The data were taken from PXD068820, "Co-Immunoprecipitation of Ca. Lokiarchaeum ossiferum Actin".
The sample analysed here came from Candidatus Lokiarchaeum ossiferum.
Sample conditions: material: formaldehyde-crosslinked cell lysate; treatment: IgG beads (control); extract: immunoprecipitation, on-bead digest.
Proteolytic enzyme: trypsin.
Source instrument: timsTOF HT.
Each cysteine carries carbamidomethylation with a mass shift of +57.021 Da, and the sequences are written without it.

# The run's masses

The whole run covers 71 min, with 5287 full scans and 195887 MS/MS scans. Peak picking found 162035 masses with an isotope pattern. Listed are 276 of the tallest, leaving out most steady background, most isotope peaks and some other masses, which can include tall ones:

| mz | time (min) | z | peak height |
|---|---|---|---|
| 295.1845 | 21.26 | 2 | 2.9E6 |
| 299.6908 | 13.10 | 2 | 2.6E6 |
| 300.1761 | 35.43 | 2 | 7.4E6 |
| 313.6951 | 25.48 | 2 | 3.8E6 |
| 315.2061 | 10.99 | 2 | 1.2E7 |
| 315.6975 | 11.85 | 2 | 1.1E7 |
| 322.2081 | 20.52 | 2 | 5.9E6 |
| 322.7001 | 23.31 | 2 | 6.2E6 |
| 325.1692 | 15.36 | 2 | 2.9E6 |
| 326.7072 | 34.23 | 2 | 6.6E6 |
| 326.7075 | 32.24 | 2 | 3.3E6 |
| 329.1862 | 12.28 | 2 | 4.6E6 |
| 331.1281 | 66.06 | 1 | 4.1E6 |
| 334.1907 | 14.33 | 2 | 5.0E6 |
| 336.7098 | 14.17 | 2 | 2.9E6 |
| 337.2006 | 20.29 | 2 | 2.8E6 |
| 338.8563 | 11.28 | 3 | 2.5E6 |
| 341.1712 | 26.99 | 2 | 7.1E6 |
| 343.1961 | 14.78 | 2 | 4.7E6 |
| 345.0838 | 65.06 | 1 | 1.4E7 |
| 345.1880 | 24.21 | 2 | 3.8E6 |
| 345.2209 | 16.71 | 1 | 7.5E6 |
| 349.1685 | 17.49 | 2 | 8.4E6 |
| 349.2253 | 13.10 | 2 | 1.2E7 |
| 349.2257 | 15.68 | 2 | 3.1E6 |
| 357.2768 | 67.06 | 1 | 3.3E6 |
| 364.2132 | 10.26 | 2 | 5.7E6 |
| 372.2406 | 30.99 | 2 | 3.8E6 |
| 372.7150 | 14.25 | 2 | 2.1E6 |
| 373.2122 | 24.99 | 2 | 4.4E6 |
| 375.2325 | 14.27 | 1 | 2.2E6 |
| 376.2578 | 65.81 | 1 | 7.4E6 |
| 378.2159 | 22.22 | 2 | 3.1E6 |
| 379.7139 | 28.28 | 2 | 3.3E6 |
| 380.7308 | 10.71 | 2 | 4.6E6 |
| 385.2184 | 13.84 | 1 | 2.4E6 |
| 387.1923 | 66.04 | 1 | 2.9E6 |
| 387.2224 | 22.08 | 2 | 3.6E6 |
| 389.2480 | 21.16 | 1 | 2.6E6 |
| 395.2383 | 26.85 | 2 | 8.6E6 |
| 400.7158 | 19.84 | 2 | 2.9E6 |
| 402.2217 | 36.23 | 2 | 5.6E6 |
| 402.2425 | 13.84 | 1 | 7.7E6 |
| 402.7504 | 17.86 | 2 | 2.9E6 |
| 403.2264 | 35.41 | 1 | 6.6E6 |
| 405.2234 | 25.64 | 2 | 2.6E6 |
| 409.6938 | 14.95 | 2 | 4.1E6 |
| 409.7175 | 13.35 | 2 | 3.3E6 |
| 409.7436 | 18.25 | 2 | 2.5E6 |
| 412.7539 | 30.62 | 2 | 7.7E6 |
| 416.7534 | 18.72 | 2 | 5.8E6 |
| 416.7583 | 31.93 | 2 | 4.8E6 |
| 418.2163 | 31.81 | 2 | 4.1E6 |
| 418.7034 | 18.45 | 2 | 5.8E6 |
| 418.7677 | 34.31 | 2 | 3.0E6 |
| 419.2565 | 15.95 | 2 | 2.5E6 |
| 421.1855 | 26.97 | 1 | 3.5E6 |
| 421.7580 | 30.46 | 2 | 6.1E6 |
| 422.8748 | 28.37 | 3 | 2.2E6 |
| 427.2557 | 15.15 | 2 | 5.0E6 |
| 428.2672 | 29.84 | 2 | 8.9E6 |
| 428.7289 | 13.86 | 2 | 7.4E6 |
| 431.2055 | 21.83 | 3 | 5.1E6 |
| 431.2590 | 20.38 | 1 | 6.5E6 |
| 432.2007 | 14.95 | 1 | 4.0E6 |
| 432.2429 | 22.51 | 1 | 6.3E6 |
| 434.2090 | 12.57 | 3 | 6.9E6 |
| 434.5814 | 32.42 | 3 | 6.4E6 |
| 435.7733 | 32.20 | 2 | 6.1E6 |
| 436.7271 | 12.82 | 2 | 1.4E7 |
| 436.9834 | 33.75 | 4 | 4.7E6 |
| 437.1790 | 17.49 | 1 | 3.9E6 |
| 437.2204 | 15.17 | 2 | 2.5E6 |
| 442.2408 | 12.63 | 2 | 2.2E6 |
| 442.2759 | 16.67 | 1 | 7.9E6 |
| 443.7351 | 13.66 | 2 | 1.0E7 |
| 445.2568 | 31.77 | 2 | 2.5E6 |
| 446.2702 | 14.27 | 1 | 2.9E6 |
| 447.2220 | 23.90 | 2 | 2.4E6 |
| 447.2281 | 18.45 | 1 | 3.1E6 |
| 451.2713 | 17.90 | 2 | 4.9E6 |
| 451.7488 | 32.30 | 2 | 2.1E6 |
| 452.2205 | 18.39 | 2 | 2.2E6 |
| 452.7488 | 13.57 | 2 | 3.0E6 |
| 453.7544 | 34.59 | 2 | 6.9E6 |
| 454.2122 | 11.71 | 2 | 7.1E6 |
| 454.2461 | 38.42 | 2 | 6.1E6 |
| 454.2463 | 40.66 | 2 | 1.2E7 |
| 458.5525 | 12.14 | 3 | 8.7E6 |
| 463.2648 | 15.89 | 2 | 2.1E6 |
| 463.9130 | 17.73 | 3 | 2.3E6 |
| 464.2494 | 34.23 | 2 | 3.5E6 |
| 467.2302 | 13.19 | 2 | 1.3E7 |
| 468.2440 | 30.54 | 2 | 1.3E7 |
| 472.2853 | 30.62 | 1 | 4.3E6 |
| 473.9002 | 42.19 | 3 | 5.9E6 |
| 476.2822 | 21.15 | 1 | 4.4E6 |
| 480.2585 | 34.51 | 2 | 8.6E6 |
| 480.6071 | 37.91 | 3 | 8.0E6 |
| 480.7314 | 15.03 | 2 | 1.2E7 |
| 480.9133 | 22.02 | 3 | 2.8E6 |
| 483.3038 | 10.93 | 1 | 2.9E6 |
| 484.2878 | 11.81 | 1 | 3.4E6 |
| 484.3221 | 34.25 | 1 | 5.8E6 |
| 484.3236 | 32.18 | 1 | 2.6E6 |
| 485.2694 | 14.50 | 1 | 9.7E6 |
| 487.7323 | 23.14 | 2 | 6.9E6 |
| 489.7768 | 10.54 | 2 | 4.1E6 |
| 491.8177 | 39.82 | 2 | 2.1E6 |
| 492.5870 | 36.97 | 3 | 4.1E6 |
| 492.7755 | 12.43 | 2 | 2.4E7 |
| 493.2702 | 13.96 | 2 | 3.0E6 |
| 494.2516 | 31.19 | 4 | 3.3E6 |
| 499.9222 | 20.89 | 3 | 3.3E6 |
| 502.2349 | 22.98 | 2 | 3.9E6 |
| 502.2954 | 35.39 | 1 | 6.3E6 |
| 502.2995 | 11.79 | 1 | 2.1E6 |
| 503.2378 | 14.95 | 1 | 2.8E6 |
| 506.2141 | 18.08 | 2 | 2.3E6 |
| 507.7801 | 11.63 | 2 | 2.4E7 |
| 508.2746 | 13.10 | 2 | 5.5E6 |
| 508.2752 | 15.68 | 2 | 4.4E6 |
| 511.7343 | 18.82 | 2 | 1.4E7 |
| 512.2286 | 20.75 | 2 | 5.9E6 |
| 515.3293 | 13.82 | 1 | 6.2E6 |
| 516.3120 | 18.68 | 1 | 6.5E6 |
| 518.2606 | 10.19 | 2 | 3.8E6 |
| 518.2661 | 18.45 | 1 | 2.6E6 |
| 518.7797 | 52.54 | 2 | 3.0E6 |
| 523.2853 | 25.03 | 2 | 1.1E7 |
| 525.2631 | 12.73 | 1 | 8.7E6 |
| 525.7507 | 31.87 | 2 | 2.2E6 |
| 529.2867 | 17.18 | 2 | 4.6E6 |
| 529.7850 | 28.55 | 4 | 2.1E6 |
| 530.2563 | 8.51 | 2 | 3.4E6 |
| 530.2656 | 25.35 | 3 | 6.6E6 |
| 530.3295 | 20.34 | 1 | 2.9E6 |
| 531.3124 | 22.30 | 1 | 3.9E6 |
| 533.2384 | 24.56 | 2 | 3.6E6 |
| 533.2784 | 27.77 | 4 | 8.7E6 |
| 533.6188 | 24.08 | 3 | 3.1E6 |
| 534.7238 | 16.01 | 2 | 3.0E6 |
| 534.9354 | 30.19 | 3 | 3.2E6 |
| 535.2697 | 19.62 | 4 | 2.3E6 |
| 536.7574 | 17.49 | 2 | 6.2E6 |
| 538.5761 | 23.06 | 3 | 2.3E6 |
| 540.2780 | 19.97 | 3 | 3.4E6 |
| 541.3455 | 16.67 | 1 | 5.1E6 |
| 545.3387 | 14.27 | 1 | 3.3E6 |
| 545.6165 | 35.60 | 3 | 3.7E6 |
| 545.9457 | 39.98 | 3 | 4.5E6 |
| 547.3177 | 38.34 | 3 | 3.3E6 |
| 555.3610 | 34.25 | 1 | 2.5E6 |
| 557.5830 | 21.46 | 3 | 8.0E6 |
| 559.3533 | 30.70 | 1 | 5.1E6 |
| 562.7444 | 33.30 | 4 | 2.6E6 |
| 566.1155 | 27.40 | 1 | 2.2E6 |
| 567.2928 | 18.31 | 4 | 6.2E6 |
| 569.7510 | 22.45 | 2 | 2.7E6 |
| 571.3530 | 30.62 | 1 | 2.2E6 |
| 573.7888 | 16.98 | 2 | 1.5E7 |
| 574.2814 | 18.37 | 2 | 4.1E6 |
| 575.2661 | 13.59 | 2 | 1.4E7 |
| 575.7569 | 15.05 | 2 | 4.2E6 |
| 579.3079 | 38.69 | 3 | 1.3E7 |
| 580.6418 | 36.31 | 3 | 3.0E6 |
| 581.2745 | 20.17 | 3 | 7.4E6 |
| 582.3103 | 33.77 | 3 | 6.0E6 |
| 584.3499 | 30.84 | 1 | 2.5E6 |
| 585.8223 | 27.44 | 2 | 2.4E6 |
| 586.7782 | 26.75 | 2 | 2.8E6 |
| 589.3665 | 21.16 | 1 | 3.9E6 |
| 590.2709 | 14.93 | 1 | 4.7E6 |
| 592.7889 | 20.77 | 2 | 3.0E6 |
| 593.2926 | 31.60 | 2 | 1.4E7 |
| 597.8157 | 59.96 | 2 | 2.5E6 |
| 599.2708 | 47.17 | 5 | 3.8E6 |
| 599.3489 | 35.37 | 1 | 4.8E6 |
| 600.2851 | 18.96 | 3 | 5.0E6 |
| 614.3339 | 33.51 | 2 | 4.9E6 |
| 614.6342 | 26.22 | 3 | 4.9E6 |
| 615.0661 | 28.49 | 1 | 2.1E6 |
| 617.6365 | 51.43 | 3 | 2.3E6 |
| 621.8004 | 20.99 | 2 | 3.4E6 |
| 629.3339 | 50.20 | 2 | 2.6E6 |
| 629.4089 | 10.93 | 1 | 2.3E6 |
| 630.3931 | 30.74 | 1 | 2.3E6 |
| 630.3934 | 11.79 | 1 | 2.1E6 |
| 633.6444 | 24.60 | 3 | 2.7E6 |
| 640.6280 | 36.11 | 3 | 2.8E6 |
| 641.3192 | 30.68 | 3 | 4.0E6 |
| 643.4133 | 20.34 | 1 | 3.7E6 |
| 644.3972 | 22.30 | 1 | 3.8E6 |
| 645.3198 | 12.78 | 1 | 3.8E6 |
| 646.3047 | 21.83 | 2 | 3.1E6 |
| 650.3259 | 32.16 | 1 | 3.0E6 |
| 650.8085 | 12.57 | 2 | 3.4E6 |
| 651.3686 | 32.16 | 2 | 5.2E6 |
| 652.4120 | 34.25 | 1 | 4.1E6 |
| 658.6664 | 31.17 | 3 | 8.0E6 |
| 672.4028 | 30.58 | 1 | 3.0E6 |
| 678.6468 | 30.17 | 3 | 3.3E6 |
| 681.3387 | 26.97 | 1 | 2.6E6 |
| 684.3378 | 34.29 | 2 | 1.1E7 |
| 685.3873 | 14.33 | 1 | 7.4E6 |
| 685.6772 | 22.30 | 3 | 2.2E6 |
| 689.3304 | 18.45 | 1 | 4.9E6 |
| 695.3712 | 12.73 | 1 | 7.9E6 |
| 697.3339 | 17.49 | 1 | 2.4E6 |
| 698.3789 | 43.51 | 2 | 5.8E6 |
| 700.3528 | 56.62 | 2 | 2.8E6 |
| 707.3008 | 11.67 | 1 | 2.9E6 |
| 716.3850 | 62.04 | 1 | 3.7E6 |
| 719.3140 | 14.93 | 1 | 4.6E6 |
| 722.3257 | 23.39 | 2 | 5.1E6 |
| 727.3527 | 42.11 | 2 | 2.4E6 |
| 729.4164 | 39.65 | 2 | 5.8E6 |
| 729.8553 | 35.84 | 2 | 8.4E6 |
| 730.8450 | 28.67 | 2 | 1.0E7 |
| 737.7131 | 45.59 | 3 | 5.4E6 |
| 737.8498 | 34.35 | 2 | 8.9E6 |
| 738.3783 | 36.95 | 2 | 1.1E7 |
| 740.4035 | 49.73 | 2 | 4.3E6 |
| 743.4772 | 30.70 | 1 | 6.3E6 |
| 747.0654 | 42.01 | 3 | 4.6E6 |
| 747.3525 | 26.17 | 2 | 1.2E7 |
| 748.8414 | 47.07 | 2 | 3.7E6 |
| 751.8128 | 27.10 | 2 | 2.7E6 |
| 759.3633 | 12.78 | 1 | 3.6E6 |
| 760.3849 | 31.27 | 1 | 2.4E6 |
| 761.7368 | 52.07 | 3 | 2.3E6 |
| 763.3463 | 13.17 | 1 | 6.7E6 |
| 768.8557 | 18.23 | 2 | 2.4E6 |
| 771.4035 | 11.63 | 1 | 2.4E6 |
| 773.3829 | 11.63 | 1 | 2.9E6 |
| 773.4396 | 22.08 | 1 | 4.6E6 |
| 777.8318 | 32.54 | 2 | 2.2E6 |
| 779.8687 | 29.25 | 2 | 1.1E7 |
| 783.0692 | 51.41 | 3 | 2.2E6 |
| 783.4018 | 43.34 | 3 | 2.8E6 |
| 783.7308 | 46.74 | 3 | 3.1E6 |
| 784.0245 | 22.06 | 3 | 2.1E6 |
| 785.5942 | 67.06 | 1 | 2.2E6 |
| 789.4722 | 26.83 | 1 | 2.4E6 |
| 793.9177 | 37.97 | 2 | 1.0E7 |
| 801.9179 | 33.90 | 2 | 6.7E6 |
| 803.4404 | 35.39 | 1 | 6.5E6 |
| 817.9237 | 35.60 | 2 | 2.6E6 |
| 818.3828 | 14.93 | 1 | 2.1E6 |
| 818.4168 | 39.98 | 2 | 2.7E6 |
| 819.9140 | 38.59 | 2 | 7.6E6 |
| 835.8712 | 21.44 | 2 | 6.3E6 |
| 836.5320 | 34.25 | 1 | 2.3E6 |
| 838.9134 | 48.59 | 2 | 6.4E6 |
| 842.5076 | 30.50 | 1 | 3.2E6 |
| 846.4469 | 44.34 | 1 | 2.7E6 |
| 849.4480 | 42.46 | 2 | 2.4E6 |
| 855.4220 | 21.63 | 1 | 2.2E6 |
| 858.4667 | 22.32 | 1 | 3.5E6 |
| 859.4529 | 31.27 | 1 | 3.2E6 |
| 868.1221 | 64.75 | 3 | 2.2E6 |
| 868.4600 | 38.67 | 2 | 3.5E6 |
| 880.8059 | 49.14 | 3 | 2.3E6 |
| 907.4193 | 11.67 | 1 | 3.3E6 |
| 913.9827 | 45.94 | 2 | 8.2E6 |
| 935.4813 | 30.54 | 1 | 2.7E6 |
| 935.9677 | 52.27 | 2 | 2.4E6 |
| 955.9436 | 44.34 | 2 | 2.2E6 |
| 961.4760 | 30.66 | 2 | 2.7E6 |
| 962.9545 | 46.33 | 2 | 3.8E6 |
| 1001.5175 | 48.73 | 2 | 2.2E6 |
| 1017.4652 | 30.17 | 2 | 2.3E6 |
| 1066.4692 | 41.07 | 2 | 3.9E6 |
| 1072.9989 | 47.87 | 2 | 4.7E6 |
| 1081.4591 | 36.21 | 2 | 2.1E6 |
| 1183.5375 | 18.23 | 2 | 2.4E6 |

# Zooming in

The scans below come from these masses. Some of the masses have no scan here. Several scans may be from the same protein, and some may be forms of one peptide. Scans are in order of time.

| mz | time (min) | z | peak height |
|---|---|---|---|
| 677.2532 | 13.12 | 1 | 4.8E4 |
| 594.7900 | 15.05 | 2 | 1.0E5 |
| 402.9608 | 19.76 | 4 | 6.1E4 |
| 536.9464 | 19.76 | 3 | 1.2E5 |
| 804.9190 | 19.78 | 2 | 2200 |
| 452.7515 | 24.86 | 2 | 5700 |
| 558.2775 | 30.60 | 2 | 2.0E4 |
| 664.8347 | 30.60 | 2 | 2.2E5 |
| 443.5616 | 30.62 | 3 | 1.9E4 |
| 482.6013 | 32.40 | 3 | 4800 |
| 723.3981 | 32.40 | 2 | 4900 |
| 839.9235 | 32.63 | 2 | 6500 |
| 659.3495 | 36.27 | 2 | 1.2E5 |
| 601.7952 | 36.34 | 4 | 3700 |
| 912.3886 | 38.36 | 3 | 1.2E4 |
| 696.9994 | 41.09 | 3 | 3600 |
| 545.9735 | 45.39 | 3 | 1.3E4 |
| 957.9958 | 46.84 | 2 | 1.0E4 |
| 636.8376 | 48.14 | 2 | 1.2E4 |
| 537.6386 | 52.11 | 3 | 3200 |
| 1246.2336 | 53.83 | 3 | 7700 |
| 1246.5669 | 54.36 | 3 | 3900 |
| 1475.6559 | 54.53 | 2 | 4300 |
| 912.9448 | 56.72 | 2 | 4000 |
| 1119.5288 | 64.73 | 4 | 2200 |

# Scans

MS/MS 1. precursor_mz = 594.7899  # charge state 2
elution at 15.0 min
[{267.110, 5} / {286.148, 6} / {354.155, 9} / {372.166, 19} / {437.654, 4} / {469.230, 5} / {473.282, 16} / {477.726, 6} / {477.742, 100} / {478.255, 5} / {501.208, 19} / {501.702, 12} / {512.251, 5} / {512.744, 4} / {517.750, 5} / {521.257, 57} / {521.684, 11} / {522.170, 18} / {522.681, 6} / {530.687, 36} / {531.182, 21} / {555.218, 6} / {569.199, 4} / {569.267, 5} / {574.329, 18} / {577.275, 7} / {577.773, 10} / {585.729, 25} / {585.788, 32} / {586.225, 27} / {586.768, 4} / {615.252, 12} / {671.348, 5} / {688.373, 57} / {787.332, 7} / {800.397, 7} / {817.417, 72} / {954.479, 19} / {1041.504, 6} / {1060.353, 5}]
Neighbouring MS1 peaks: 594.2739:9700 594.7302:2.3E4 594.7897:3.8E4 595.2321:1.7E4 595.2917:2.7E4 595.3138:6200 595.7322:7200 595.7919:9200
Possible identities:
#1 FSHENTAVQR (99%)
Marked peaks: {"int HE": 267.110, "y2-NH3": 286.148, "b3-H2O": 354.155, "b3": 372.166, "y8-NH3(2+)": 469.230, "y4": 473.282, "y8(2+)": 477.742, "b4": 501.208, "y9-H2O(2+)": 512.251, "y9-NH3(2+)": 512.744, "y9(2+)": 521.257, "y5": 574.329, "prec-H2O(2+)": 585.788, "b5": 615.252, "y6-NH3": 671.348, "y6": 688.373, "b7": 787.332, "y7-NH3": 800.397, "y7": 817.417, "y8": 954.479, "y9": 1041.504}

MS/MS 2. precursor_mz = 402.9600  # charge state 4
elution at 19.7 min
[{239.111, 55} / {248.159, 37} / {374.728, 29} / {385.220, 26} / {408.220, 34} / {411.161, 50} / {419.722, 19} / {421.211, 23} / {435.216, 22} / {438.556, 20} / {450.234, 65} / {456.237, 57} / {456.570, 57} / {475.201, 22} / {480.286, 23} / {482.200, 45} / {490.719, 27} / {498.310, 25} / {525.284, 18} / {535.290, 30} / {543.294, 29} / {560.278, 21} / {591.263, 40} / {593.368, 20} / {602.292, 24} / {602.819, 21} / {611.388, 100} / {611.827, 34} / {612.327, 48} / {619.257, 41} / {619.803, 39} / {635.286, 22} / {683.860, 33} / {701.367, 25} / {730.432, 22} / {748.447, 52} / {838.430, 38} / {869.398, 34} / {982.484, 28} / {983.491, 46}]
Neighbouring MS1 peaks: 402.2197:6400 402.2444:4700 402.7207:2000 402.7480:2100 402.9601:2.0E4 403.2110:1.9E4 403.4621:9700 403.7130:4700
Possible identities:
#1 ELGSHEAHHLLHTK (99%)
Marked peaks: {"y2": 248.159, "y6(2+)": 374.728, "y3": 385.220, "y10(3+)": 408.220, "int GSHE": 411.161, "y12(3+)": 456.237, "y12(3+) M+1": 456.570, "b9-H2O(2+)": 490.719, "y4": 498.310, "y9(2+)": 543.294, "y10-H2O(2+)": 602.819, "y5": 611.388, "y10(2+)": 611.827, "y10(2+) M+1": 612.327, "b6-H2O": 635.286, "y12(2+)": 683.860, "y6-H2O": 730.432, "y6": 748.447}

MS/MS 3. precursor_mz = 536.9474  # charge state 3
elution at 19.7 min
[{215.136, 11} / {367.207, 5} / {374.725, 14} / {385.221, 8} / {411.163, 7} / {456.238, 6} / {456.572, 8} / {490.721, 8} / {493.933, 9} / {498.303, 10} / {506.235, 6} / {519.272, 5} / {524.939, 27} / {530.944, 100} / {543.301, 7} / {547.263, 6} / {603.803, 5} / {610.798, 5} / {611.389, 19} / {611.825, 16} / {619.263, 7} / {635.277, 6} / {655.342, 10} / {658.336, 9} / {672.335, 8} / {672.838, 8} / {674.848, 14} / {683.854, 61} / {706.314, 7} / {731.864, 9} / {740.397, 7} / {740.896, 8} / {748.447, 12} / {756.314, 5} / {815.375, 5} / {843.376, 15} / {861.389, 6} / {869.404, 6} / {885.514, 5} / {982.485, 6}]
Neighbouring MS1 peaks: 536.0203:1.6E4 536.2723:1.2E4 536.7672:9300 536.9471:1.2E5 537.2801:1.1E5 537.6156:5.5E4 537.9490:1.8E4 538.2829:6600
The same neutral mass as scan 2, at another charge and at about the same time. Shared peaks include scan 2's y4, y5, y6, y6(2+), y9(2+), y10(2+), y12(2+) and y12(3+).
Possible identities:
#1 ELGSHEAHHLLHTK (99%)
Marked peaks: {"a2": 215.136, "y3-H2O": 367.207, "y6(2+)": 374.725, "y3": 385.221, "int GSHE": 411.163, "y12(3+)": 456.238, "y12(3+) M+1": 456.572, "b9-H2O(2+)": 490.721, "y13(3+)": 493.933, "y4": 498.303, "b5-H2O": 506.235, "prec-H2O(3+)": 530.944, "y9(2+)": 543.301, "b10-H2O(2+)": 547.263, "b11-H2O(2+)": 603.803, "y5": 611.389, "y10(2+)": 611.825, "b6-H2O": 635.277, "y11(2+)": 655.342, "b12-H2O(2+)": 672.335, "b12-H2O(2+) M+1": 672.838, "y12-H2O(2+)": 674.848, "y12(2+)": 683.854, "b7-H2O": 706.314, "b13(2+)": 731.864, "y13(2+)": 740.397, "y13(2+) M+1": 740.896, "y6": 748.447, "b8-H2O": 843.376, "b8": 861.389, "y7": 885.514}

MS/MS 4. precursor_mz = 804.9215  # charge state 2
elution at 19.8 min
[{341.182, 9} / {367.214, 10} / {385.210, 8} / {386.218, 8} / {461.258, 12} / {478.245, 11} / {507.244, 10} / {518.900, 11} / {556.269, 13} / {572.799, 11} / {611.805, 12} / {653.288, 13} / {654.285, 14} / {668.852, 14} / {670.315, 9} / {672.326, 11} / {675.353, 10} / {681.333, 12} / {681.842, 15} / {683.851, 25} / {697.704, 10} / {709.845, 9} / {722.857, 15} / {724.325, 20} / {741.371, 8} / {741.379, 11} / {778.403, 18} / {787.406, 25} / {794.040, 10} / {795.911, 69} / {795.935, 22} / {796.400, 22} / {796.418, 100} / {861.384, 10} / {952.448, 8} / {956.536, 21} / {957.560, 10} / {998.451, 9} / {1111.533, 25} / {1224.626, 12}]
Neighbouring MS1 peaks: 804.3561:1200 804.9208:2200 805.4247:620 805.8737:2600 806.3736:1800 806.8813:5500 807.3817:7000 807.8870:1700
Possible identities:
#1 ELGSHEAHHLLHTK (99%)
Marked peaks: {"y3-H2O": 367.214, "b10(2+)": 556.269, "b6": 653.288, "b12-H2O(2+)": 672.326, "b12(2+)": 681.333, "y12(2+)": 683.851, "b13-H2O(2+)": 722.857, "b7": 724.325, "prec-H2O(2+)": 795.911, "prec-NH3(2+)": 796.400, "prec-H2O(2+) M+1": 796.418, "b8": 861.384, "y8": 956.536, "b9": 998.451, "b10": 1111.533, "b11": 1224.626}

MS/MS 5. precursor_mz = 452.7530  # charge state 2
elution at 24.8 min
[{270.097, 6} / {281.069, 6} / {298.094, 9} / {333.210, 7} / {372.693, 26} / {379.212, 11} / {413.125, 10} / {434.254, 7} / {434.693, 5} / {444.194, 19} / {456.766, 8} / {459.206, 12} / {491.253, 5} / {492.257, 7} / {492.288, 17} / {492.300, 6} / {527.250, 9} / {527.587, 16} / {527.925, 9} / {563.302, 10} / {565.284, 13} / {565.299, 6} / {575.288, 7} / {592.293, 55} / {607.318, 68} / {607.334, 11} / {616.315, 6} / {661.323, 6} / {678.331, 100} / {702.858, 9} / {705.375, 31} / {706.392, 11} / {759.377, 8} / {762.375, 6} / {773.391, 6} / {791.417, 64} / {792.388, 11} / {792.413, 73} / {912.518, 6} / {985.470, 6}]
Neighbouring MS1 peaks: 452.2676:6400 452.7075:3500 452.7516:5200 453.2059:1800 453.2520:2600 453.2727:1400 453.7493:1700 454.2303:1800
Possible identities:
#1 LLDETVSK (90%)
Marked peaks: {"y3": 333.210, "y4": 434.254, "int LDET": 459.206, "y5": 563.302, "y6": 678.331, "y7-H2O": 773.391, "y7": 791.417}

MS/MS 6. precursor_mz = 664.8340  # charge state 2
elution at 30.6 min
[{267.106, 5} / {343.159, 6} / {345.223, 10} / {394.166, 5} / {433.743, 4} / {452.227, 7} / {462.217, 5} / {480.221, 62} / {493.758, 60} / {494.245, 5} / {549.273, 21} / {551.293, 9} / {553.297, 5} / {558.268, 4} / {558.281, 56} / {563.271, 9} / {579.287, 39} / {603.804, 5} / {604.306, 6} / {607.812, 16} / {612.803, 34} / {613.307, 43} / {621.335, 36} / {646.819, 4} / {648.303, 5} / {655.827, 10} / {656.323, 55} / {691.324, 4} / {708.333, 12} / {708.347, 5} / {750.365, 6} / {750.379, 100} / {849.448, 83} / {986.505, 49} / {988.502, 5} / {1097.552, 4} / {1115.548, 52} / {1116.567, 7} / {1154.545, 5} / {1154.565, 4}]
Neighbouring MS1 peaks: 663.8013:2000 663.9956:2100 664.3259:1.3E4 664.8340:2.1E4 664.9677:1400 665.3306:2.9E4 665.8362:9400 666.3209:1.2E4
Possible identities:
#1 NVEHVEFEAVR (99%)
Marked peaks: {"b3": 343.159, "y3": 345.223, "a4": 452.227, "b4": 480.221, "y8(2+)": 493.758, "y9-H2O(2+)": 549.273, "a5": 551.293, "y9(2+)": 558.281, "b5": 579.287, "y5-NH3": 604.306, "y10(2+)": 607.812, "y5": 621.335, "prec-H2O(2+)": 655.827, "prec-NH3(2+)": 656.323, "b6": 708.333, "y6": 750.379, "y7": 849.448, "y8": 986.505, "y9-H2O": 1097.552, "y9": 1115.548, "b10": 1154.545}

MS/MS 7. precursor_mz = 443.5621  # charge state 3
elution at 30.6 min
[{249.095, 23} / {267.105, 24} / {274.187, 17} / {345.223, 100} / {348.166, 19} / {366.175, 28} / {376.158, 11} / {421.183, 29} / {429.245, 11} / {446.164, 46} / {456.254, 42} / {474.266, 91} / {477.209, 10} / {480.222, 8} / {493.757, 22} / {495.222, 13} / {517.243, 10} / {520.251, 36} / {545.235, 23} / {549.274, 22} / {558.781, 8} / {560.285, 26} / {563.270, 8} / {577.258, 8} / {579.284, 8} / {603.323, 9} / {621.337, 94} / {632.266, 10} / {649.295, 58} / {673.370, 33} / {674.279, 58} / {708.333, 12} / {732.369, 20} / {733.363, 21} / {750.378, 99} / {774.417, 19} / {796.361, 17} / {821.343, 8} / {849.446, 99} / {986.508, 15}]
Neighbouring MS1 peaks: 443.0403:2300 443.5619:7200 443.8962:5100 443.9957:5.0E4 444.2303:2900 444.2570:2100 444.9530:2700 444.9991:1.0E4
Same neutral mass as scan 6, at another charge and at about the same time. The peaks in common include that scan's b5, b6, y3, y5, y6, y7, y8 and y8(2+).
Possible identities:
#1 NVEHVEFEAVR (99%)
Marked peaks: {"y2": 274.187, "y3": 345.223, "int VEH-H2O": 348.166, "int VEH": 366.175, "y4-H2O": 456.254, "y4": 474.266, "b4": 480.222, "y8(2+)": 493.757, "int EHVE": 495.222, "y9-H2O(2+)": 549.274, "b5": 579.284, "y5-H2O": 603.323, "y5": 621.337, "b6": 708.333, "y6-H2O": 732.369, "y6-NH3": 733.363, "y6": 750.378, "y7": 849.446, "y8": 986.508}

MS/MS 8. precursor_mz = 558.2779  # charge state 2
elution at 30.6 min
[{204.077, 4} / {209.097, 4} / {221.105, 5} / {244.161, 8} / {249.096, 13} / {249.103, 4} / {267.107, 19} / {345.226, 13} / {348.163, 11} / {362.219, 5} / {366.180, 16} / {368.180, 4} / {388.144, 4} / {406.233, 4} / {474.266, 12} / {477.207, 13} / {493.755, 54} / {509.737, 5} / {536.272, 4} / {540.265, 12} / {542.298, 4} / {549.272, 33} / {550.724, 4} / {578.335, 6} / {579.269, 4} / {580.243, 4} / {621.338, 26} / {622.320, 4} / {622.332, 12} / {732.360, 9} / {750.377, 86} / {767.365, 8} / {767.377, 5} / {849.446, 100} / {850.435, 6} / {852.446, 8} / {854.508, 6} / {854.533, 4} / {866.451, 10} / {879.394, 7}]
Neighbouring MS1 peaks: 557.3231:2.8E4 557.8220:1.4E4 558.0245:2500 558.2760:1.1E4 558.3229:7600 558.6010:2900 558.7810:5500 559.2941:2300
Relative to scan 6, the neutral mass is about 213.11 Da lighter. The two peak together, so the shorter may have broken off the longer in the ion source. Recurring here: scan 6's y3, y5, y6, y7 and y8(2+). Shifted by that mass: that scan's b4 to 267.107 (b2 here), b5 to 366.180 (b3 here).
Possible identities:
#1 EHVEFEAVR (99%)
Marked peaks: {"b2-H2O": 249.096, "b2": 267.107, "y3": 345.226, "b3-H2O": 348.163, "b3": 366.180, "y4": 474.266, "b4-H2O": 477.207, "y8(2+)": 493.755, "prec-H2O(2+)": 549.272, "y5": 621.338, "y6-H2O": 732.360, "y6": 750.377, "y7": 849.446}

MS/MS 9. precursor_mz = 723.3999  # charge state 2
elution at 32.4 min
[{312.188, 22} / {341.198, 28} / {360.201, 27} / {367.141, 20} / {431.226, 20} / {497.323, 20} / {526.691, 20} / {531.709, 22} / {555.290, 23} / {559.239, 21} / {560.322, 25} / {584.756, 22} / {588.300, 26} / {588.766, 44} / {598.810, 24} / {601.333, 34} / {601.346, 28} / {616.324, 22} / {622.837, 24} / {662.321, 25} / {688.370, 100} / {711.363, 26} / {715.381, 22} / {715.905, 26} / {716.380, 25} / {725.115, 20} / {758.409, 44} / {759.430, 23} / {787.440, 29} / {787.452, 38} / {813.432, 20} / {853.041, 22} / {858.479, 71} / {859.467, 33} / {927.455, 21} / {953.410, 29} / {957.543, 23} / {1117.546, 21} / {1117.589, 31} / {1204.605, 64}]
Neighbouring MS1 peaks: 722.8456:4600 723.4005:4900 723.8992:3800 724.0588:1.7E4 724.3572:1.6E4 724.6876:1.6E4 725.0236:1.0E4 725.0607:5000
Possible identities:
#1 KLSCVAVSGLANAR (99%)
Marked peaks: {"b3-NH3": 312.188, "y3": 360.201, "y6": 601.346, "y7": 688.370, "b7": 758.409, "y8": 787.440, "y9": 858.479, "y10": 957.543, "y11": 1117.589, "y12": 1204.605}

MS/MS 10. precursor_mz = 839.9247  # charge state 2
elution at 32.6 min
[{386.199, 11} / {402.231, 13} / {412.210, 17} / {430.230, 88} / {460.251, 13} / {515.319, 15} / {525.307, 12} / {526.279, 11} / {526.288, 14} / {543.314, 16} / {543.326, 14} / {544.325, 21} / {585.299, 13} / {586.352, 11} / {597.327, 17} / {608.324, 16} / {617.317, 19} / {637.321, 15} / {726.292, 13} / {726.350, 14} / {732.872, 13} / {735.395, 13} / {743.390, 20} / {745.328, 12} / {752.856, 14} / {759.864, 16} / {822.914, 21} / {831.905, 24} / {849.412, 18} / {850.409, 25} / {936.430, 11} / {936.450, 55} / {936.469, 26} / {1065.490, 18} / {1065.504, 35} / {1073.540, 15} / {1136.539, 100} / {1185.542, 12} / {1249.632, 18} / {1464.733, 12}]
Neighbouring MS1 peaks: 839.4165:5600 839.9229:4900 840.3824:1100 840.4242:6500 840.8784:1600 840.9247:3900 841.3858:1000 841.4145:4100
Possible identities:
#1 ITTNLAESNQFANQK (99%)
Marked peaks: {"b4": 430.230, "y4": 460.251, "a5": 515.319, "b5-H2O": 525.307, "b5-NH3": 526.288, "b5": 543.314, "b6-NH3": 597.327, "b7": 743.390, "y7": 849.412, "y8": 936.450, "y9": 1065.490, "y10": 1136.539, "y11": 1249.632, "y13": 1464.733}

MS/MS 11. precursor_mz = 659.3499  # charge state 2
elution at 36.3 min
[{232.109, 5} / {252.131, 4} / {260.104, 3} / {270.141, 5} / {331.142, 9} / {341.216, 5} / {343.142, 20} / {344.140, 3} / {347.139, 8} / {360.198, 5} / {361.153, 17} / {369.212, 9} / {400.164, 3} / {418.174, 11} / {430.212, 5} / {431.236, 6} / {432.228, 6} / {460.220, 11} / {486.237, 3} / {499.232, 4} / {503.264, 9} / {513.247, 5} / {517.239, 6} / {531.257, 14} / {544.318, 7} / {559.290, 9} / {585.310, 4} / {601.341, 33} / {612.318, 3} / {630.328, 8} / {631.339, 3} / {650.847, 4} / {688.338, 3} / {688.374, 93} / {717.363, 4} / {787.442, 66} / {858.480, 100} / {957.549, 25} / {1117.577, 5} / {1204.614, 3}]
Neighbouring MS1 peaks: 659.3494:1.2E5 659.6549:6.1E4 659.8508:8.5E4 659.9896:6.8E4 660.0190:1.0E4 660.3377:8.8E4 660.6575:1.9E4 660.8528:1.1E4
Relative to scan 9, the neutral mass is about 128.10 Da lighter. The peaks in common include that scan's y3, y6, y7, y8, y9, y10, y11 and y12.
Possible identities:
#1 LSCVAVSGLANAR (99%)
Marked peaks: {"int CV-CO": 232.109, "int CV": 260.104, "int CVA": 331.142, "b3-H2O": 343.142, "int SCV": 347.139, "y3": 360.198, "b3": 361.153, "int SCVA": 418.174, "int CVAV": 430.212, "y4": 431.236, "a4": 432.228, "b4": 460.220, "a5": 503.264, "b5-H2O": 513.247, "b5": 531.257, "y5": 544.318, "y11(2+)": 559.290, "y6": 601.341, "b6-H2O": 612.318, "b6": 630.328, "y7": 688.374, "b7": 717.363, "y8": 787.442, "y9": 858.480, "y10": 957.549, "y11": 1117.577, "y12": 1204.614}

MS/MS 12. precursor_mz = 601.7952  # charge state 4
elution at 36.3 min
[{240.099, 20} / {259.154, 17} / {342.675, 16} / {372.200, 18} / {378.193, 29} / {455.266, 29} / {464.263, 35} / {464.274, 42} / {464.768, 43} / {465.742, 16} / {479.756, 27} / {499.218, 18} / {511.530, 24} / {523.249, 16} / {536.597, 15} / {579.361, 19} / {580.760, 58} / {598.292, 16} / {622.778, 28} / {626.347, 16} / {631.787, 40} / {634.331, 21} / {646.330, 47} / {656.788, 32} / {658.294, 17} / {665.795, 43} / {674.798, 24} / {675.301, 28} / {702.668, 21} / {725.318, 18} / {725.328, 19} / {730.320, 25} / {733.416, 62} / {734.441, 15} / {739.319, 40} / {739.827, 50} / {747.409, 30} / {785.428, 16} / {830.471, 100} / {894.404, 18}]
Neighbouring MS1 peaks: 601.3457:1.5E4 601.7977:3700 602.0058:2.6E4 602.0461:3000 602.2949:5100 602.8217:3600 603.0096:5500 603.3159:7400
Possible identities:
#1 NR[Methyl]DFVHFDDTSEPPTETVRK (20%)
#2 NRD[Methyl]FVHFDDTSEPPTETVRK (15%)
Marked peaks, assuming the first: {"a3": 372.200, "y8-H2O(2+)": 455.266, "y8(2+)": 464.263, "b8(2+)": 523.249, "b9(2+)": 580.760, "b10-NH3(2+)": 622.778, "b5": 646.330, "b11-H2O(2+)": 665.795, "b11(2+)": 674.798, "b11(2+) M+1": 675.301, "b12-H2O(2+)": 730.320, "y6": 733.416, "b12(2+)": 739.319, "y7": 830.471}

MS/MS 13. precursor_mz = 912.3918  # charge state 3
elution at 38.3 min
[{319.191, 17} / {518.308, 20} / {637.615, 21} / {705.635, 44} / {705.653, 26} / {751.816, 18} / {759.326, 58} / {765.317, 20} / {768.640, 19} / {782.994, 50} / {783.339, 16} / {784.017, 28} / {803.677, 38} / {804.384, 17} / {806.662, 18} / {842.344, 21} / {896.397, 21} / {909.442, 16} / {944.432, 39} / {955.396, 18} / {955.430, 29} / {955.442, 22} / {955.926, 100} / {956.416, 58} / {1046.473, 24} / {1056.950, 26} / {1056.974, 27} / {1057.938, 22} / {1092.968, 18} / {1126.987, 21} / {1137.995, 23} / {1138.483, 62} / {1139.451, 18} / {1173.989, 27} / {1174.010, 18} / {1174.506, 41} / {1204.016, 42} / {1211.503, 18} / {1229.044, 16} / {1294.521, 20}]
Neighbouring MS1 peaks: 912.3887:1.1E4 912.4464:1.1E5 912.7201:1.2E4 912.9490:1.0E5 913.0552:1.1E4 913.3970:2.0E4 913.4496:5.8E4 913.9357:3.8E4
Possible identities: none found

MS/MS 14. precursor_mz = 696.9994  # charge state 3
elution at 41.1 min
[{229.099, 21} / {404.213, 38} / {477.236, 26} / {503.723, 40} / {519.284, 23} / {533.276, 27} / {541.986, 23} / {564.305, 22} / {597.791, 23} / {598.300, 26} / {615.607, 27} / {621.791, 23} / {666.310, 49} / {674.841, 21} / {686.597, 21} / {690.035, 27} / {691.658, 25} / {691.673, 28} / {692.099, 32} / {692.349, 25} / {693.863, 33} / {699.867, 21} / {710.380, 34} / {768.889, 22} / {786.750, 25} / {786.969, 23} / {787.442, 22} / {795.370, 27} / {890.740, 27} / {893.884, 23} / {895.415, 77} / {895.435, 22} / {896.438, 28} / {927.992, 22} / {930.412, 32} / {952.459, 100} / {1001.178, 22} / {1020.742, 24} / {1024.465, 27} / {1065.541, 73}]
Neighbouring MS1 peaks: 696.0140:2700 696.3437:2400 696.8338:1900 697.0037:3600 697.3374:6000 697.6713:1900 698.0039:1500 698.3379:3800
Possible identities:
#1 FVHPIDQDIETQDFADAK (90%)
Marked peaks: {"y4": 404.213, "y9-H2O(2+)": 503.723, "b9(2+)": 533.276, "b10(2+)": 597.791, "y6": 666.310, "y8": 895.415, "b8": 952.459, "y9": 1024.465, "b9": 1065.541}

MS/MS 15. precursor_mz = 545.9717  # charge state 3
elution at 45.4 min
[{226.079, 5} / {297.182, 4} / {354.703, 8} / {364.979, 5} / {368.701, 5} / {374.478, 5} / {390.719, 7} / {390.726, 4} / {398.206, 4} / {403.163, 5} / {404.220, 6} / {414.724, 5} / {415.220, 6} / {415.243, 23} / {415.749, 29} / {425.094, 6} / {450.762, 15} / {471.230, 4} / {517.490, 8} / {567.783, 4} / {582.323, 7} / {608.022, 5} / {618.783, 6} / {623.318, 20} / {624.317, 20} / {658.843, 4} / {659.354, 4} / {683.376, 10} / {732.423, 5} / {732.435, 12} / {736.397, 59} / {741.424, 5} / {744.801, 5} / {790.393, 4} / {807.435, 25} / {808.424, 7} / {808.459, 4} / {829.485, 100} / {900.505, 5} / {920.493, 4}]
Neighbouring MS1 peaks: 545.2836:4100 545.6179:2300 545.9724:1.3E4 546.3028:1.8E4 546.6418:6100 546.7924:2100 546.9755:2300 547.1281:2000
Possible identities:
#1 GPAKPGDIAPMEIIVK (90%)
Marked peaks: {"b8(2+)": 368.701, "int KPGD": 398.206, "b9(2+)": 404.220, "y7(2+)": 415.243, "y8(2+)": 450.762, "b7": 623.318, "int PMEIIV": 683.376, "y14-H2O(2+)": 732.423, "y6": 732.435, "b8": 736.397, "y14(2+)": 741.424, "b9": 807.435, "y7": 829.485, "y8": 900.505}

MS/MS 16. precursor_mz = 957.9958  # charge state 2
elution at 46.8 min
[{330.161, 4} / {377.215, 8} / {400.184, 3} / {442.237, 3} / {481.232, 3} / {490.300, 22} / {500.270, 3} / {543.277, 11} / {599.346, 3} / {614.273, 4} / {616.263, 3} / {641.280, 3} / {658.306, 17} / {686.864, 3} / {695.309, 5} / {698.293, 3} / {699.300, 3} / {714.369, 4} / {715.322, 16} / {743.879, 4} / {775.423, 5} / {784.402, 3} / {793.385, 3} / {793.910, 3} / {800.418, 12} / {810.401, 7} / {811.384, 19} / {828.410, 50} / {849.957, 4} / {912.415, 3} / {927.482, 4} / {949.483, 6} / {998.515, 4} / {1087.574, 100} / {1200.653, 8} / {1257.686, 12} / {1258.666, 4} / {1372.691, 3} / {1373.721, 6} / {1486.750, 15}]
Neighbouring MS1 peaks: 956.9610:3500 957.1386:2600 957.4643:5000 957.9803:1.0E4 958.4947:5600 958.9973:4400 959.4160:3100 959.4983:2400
Possible identities:
#1 TDLVNDGLPNTDAVLTTR (99%)
Marked peaks: {"b3": 330.161, "y3": 377.215, "int NDGL": 400.184, "y4": 490.300, "b5": 543.277, "b6-NH3": 641.280, "b6": 658.306, "y13(2+)": 686.864, "b7-NH3": 698.293, "b7": 715.322, "y14(2+)": 743.879, "y7": 775.423, "y15-H2O(2+)": 784.402, "a8": 800.418, "b8-H2O": 810.401, "b8-NH3": 811.384, "b8": 828.410, "y16(2+)": 849.957, "prec-NH3(2+)": 949.483, "y10": 1087.574, "y11": 1200.653, "y12": 1257.686, "y13": 1372.691, "y14": 1486.750}

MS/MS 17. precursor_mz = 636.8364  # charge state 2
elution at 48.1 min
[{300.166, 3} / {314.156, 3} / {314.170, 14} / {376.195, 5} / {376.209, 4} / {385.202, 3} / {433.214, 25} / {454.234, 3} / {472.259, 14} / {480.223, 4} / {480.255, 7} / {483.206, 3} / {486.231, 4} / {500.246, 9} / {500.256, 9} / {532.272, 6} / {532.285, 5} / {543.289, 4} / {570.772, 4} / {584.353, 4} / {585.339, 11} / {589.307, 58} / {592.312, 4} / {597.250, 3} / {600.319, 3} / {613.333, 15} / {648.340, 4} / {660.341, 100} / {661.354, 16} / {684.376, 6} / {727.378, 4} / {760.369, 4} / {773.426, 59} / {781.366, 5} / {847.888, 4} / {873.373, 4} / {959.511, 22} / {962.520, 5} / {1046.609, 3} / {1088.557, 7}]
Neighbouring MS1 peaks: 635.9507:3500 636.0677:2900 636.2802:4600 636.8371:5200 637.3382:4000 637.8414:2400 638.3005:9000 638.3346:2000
Possible identities: unknown

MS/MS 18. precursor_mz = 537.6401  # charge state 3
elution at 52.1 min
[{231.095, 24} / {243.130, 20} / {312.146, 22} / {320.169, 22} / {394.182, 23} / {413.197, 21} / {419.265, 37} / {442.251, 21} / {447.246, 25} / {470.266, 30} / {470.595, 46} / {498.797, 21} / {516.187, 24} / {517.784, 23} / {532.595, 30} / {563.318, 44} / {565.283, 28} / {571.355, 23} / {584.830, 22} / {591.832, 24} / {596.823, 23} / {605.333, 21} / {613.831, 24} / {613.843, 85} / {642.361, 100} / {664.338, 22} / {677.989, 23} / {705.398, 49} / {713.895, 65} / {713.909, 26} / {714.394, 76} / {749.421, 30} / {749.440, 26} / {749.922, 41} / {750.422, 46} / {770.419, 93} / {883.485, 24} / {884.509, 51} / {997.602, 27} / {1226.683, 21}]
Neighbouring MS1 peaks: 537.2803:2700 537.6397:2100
Possible identities:
#1 IASLTELLQSHIASK (99%)
Marked peaks: {"y8(2+)": 442.251, "y9(2+)": 498.797, "y10(2+)": 563.318, "y11-NH3(2+)": 605.333, "y11(2+)": 613.843, "y6": 642.361, "y13(2+)": 713.895, "y13(2+) M+1": 714.394, "y14(2+)": 749.421, "y14(2+) M+1": 749.922, "y14(2+) M+2": 750.422, "y7": 770.419, "y11": 1226.683}

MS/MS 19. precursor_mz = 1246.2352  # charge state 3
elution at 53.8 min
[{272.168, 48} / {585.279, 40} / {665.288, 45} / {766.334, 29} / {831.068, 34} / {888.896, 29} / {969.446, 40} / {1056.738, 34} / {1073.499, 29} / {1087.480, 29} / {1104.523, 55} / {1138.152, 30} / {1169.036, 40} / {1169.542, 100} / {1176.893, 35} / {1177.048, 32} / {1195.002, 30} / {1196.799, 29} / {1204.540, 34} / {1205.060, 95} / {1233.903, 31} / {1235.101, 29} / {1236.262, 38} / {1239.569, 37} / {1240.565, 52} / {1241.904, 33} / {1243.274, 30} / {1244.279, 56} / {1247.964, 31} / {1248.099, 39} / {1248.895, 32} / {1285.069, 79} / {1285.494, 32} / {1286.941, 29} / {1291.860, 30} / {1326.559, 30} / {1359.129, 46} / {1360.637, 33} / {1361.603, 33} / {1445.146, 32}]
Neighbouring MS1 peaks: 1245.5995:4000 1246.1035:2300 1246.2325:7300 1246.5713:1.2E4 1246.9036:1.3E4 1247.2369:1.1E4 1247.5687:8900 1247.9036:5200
Possible identities:
#1 ICDELREGNPNNYQFIEIMACPGGCINGGGQPR (60%)
Marked peaks: {"y2": 272.168, "y12(2+)": 585.279, "y13(2+)": 665.288, "y15(2+)": 766.334, "b9": 1087.480, "b19(2+)": 1169.036, "y12": 1169.542, "b20(2+)": 1204.540, "prec-NH3(3+)": 1240.565, "b23(2+)": 1361.603}

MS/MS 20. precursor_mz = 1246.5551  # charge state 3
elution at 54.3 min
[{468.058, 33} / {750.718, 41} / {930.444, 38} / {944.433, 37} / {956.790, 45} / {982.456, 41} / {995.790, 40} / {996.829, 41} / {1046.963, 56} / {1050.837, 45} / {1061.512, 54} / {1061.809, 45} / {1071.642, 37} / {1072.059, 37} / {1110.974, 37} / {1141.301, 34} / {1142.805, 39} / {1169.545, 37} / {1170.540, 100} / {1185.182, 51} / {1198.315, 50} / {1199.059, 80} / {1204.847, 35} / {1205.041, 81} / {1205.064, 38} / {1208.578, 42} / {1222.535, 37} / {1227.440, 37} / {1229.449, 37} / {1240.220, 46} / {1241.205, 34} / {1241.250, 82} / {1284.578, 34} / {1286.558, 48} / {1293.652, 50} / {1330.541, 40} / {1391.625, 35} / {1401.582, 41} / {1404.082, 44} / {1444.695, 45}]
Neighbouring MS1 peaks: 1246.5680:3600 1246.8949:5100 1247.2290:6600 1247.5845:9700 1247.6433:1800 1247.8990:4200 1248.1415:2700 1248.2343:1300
Possible identities:
#1 ICDELREGNPNNYQFIEIMACPGGCIN[Deamidated]GGGQPR (45%)
Marked peaks: {"y18(2+)": 944.433, "b16(2+)": 982.456, "b17(2+)": 1046.963, "y12": 1170.540, "b21(2+)": 1284.578, "y13": 1330.541, "y14": 1401.582}

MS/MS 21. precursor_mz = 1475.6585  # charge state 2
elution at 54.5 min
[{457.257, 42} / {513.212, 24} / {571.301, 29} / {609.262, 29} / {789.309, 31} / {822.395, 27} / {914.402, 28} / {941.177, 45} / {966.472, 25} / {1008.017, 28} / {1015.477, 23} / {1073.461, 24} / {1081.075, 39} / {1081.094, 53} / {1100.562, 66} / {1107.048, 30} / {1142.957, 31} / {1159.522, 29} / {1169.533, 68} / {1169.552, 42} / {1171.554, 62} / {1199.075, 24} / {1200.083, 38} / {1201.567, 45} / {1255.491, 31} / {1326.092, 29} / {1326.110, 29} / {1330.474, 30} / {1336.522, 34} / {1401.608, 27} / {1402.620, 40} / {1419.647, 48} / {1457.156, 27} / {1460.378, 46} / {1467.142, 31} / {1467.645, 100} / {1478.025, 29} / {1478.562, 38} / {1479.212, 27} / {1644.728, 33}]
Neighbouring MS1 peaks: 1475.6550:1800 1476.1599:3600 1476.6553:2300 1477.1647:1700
Possible identities:
#1 EGNPNNYQFIEIMACPGGCINGGGQPR (90%)
Marked peaks: {"y4": 457.257, "y6": 571.301, "b7": 789.309, "y10": 1015.477, "b10-H2O": 1159.522, "y12": 1169.552, "b12-NH3": 1402.620, "b12": 1419.647, "prec-NH3(2+)": 1467.142, "prec-NH3(2+) M+1": 1467.645, "y16": 1644.728}

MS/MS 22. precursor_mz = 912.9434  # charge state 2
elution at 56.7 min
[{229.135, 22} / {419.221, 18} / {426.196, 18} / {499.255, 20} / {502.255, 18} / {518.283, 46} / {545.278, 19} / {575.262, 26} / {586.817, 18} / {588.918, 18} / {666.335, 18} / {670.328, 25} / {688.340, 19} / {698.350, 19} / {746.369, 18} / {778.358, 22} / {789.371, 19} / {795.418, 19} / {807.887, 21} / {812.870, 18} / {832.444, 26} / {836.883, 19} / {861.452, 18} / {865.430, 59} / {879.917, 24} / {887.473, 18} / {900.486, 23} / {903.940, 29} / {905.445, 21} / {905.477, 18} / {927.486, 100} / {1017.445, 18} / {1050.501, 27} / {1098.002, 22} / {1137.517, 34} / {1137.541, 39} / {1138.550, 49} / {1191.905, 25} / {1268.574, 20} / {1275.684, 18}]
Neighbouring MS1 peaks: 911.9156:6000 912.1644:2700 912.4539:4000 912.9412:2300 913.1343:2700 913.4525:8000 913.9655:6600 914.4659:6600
Possible identities:
#1 ISIDQMSNAAFEELEK (90%)
Marked peaks: {"y4": 518.283, "b6-H2O": 670.328, "b6": 688.340, "y14(2+)": 812.870, "y7": 865.430, "prec-H2O(2+)": 903.940, "y9": 1050.501, "y10": 1137.541, "y10 M+1": 1138.550, "y11": 1268.574}

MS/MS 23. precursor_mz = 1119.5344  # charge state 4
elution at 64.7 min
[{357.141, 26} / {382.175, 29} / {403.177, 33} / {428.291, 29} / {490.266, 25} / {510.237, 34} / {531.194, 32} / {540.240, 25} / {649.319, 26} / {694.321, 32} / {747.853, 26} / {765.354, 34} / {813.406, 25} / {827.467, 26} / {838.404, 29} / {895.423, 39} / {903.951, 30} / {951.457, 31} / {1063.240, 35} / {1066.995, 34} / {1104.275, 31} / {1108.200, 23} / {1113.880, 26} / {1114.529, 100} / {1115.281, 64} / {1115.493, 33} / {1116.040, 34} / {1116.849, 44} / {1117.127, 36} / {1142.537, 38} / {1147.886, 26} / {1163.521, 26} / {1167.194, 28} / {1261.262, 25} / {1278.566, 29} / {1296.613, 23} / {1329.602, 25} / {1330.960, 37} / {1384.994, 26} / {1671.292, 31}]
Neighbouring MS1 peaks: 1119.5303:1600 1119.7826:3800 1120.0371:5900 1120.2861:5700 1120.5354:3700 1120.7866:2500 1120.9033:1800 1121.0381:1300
Possible identities: not identified

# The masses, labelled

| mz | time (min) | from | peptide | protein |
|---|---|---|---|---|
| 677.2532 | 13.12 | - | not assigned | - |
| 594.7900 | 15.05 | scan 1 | FSHENTAVQR | NAD(P)H-quinone oxidoreductase subunit I, chloroplastic (A0ABY6HR14) |
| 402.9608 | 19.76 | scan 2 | ELGSHEAHHLLHTK | NAD(P)H-quinone oxidoreductase subunit I, chloroplastic (A0ABY6HR14) |
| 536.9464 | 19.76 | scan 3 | ELGSHEAHHLLHTK | NAD(P)H-quinone oxidoreductase subunit I, chloroplastic (A0ABY6HR14) |
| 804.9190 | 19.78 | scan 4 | ELGSHEAHHLLHTK | NAD(P)H-quinone oxidoreductase subunit I, chloroplastic (A0ABY6HR14) |
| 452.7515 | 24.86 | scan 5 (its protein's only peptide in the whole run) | LLDETVSK | Carbonic anhydrase (A0ABY6HSI0) (rests on one peptide) |
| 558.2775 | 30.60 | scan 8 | EHVEFEAVR | NAD(P)H-quinone oxidoreductase subunit I, chloroplastic (A0ABY6HR14) |
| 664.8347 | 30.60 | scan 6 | NVEHVEFEAVR | NAD(P)H-quinone oxidoreductase subunit I, chloroplastic (A0ABY6HR14) |
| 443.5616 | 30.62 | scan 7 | NVEHVEFEAVR | NAD(P)H-quinone oxidoreductase subunit I, chloroplastic (A0ABY6HR14) |
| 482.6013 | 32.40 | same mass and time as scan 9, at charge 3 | KLSCVAVSGLANAR | NAD(P)H-quinone oxidoreductase subunit I, chloroplastic (A0ABY6HR14) |
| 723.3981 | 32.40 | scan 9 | KLSCVAVSGLANAR | NAD(P)H-quinone oxidoreductase subunit I, chloroplastic (A0ABY6HR14) |
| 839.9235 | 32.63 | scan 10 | ITTNLAESNQFANQK | Gelsolin-like domain-containing protein (A0ABY6HTX3) |
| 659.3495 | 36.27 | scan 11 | LSCVAVSGLANAR | NAD(P)H-quinone oxidoreductase subunit I, chloroplastic (A0ABY6HR14) |
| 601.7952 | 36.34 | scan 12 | NR[Methyl]DFVHFDDTSEPPTETVRK (only a guess) | A2M of Bos taurus, a contaminant, if the peptide is right |
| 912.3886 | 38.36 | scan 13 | not assigned | - |
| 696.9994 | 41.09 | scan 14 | FVHPIDQDIETQDFADAK | Gelsolin-like domain-containing protein (A0ABY6HTX3) |
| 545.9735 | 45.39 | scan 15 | GPAKPGDIAPMEIIVK | rpl10 |
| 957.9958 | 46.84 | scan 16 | TDLVNDGLPNTDAVLTTR | NAD(P)H-quinone oxidoreductase subunit I, chloroplastic (A0ABY6HR14) |
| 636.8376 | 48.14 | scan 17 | not assigned | - |
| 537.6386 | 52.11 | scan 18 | IASLTELLQSHIASK | Gelsolin-like domain-containing protein (A0ABY6HTX3) |
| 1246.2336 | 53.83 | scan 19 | ICDELREGNPNNYQFIEIMACPGGCINGGGQPR (uncertain) | NAD(P)H-quinone oxidoreductase subunit I, chloroplastic (A0ABY6HR14), if the peptide is right |
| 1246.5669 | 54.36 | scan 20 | ICDELREGNPNNYQFIEIMACPGGCIN[Deamidated]GGGQPR (only a guess) | NAD(P)H-quinone oxidoreductase subunit I, chloroplastic (A0ABY6HR14), if the peptide is right |
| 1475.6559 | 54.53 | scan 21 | EGNPNNYQFIEIMACPGGCINGGGQPR | NAD(P)H-quinone oxidoreductase subunit I, chloroplastic (A0ABY6HR14) |
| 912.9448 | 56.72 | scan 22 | ISIDQMSNAAFEELEK | Gelsolin-like domain-containing protein (A0ABY6HTX3) |
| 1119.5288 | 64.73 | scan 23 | not assigned | - |

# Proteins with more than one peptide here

- Scans 1, 2, 3, 4, 6, 7, 8, 9, 11, 16 and 21: 8 peptides of NAD(P)H-quinone oxidoreductase subunit I, chloroplastic (NEF87_001209, A0ABY6HR14). These scans cover residues 366-383, 440-450, 467-480, 488-514, 539-548 and 556-569 of its 579 residues. Scans 19 and 20 may belong here too.
- Scans 10, 14, 18 and 22: 4 peptides of Gelsolin-like domain-containing protein (NEF87_003151, A0ABY6HTX3). These scans cover residues 187-201, 257-274, 394-408 and 811-826 of its 847 residues.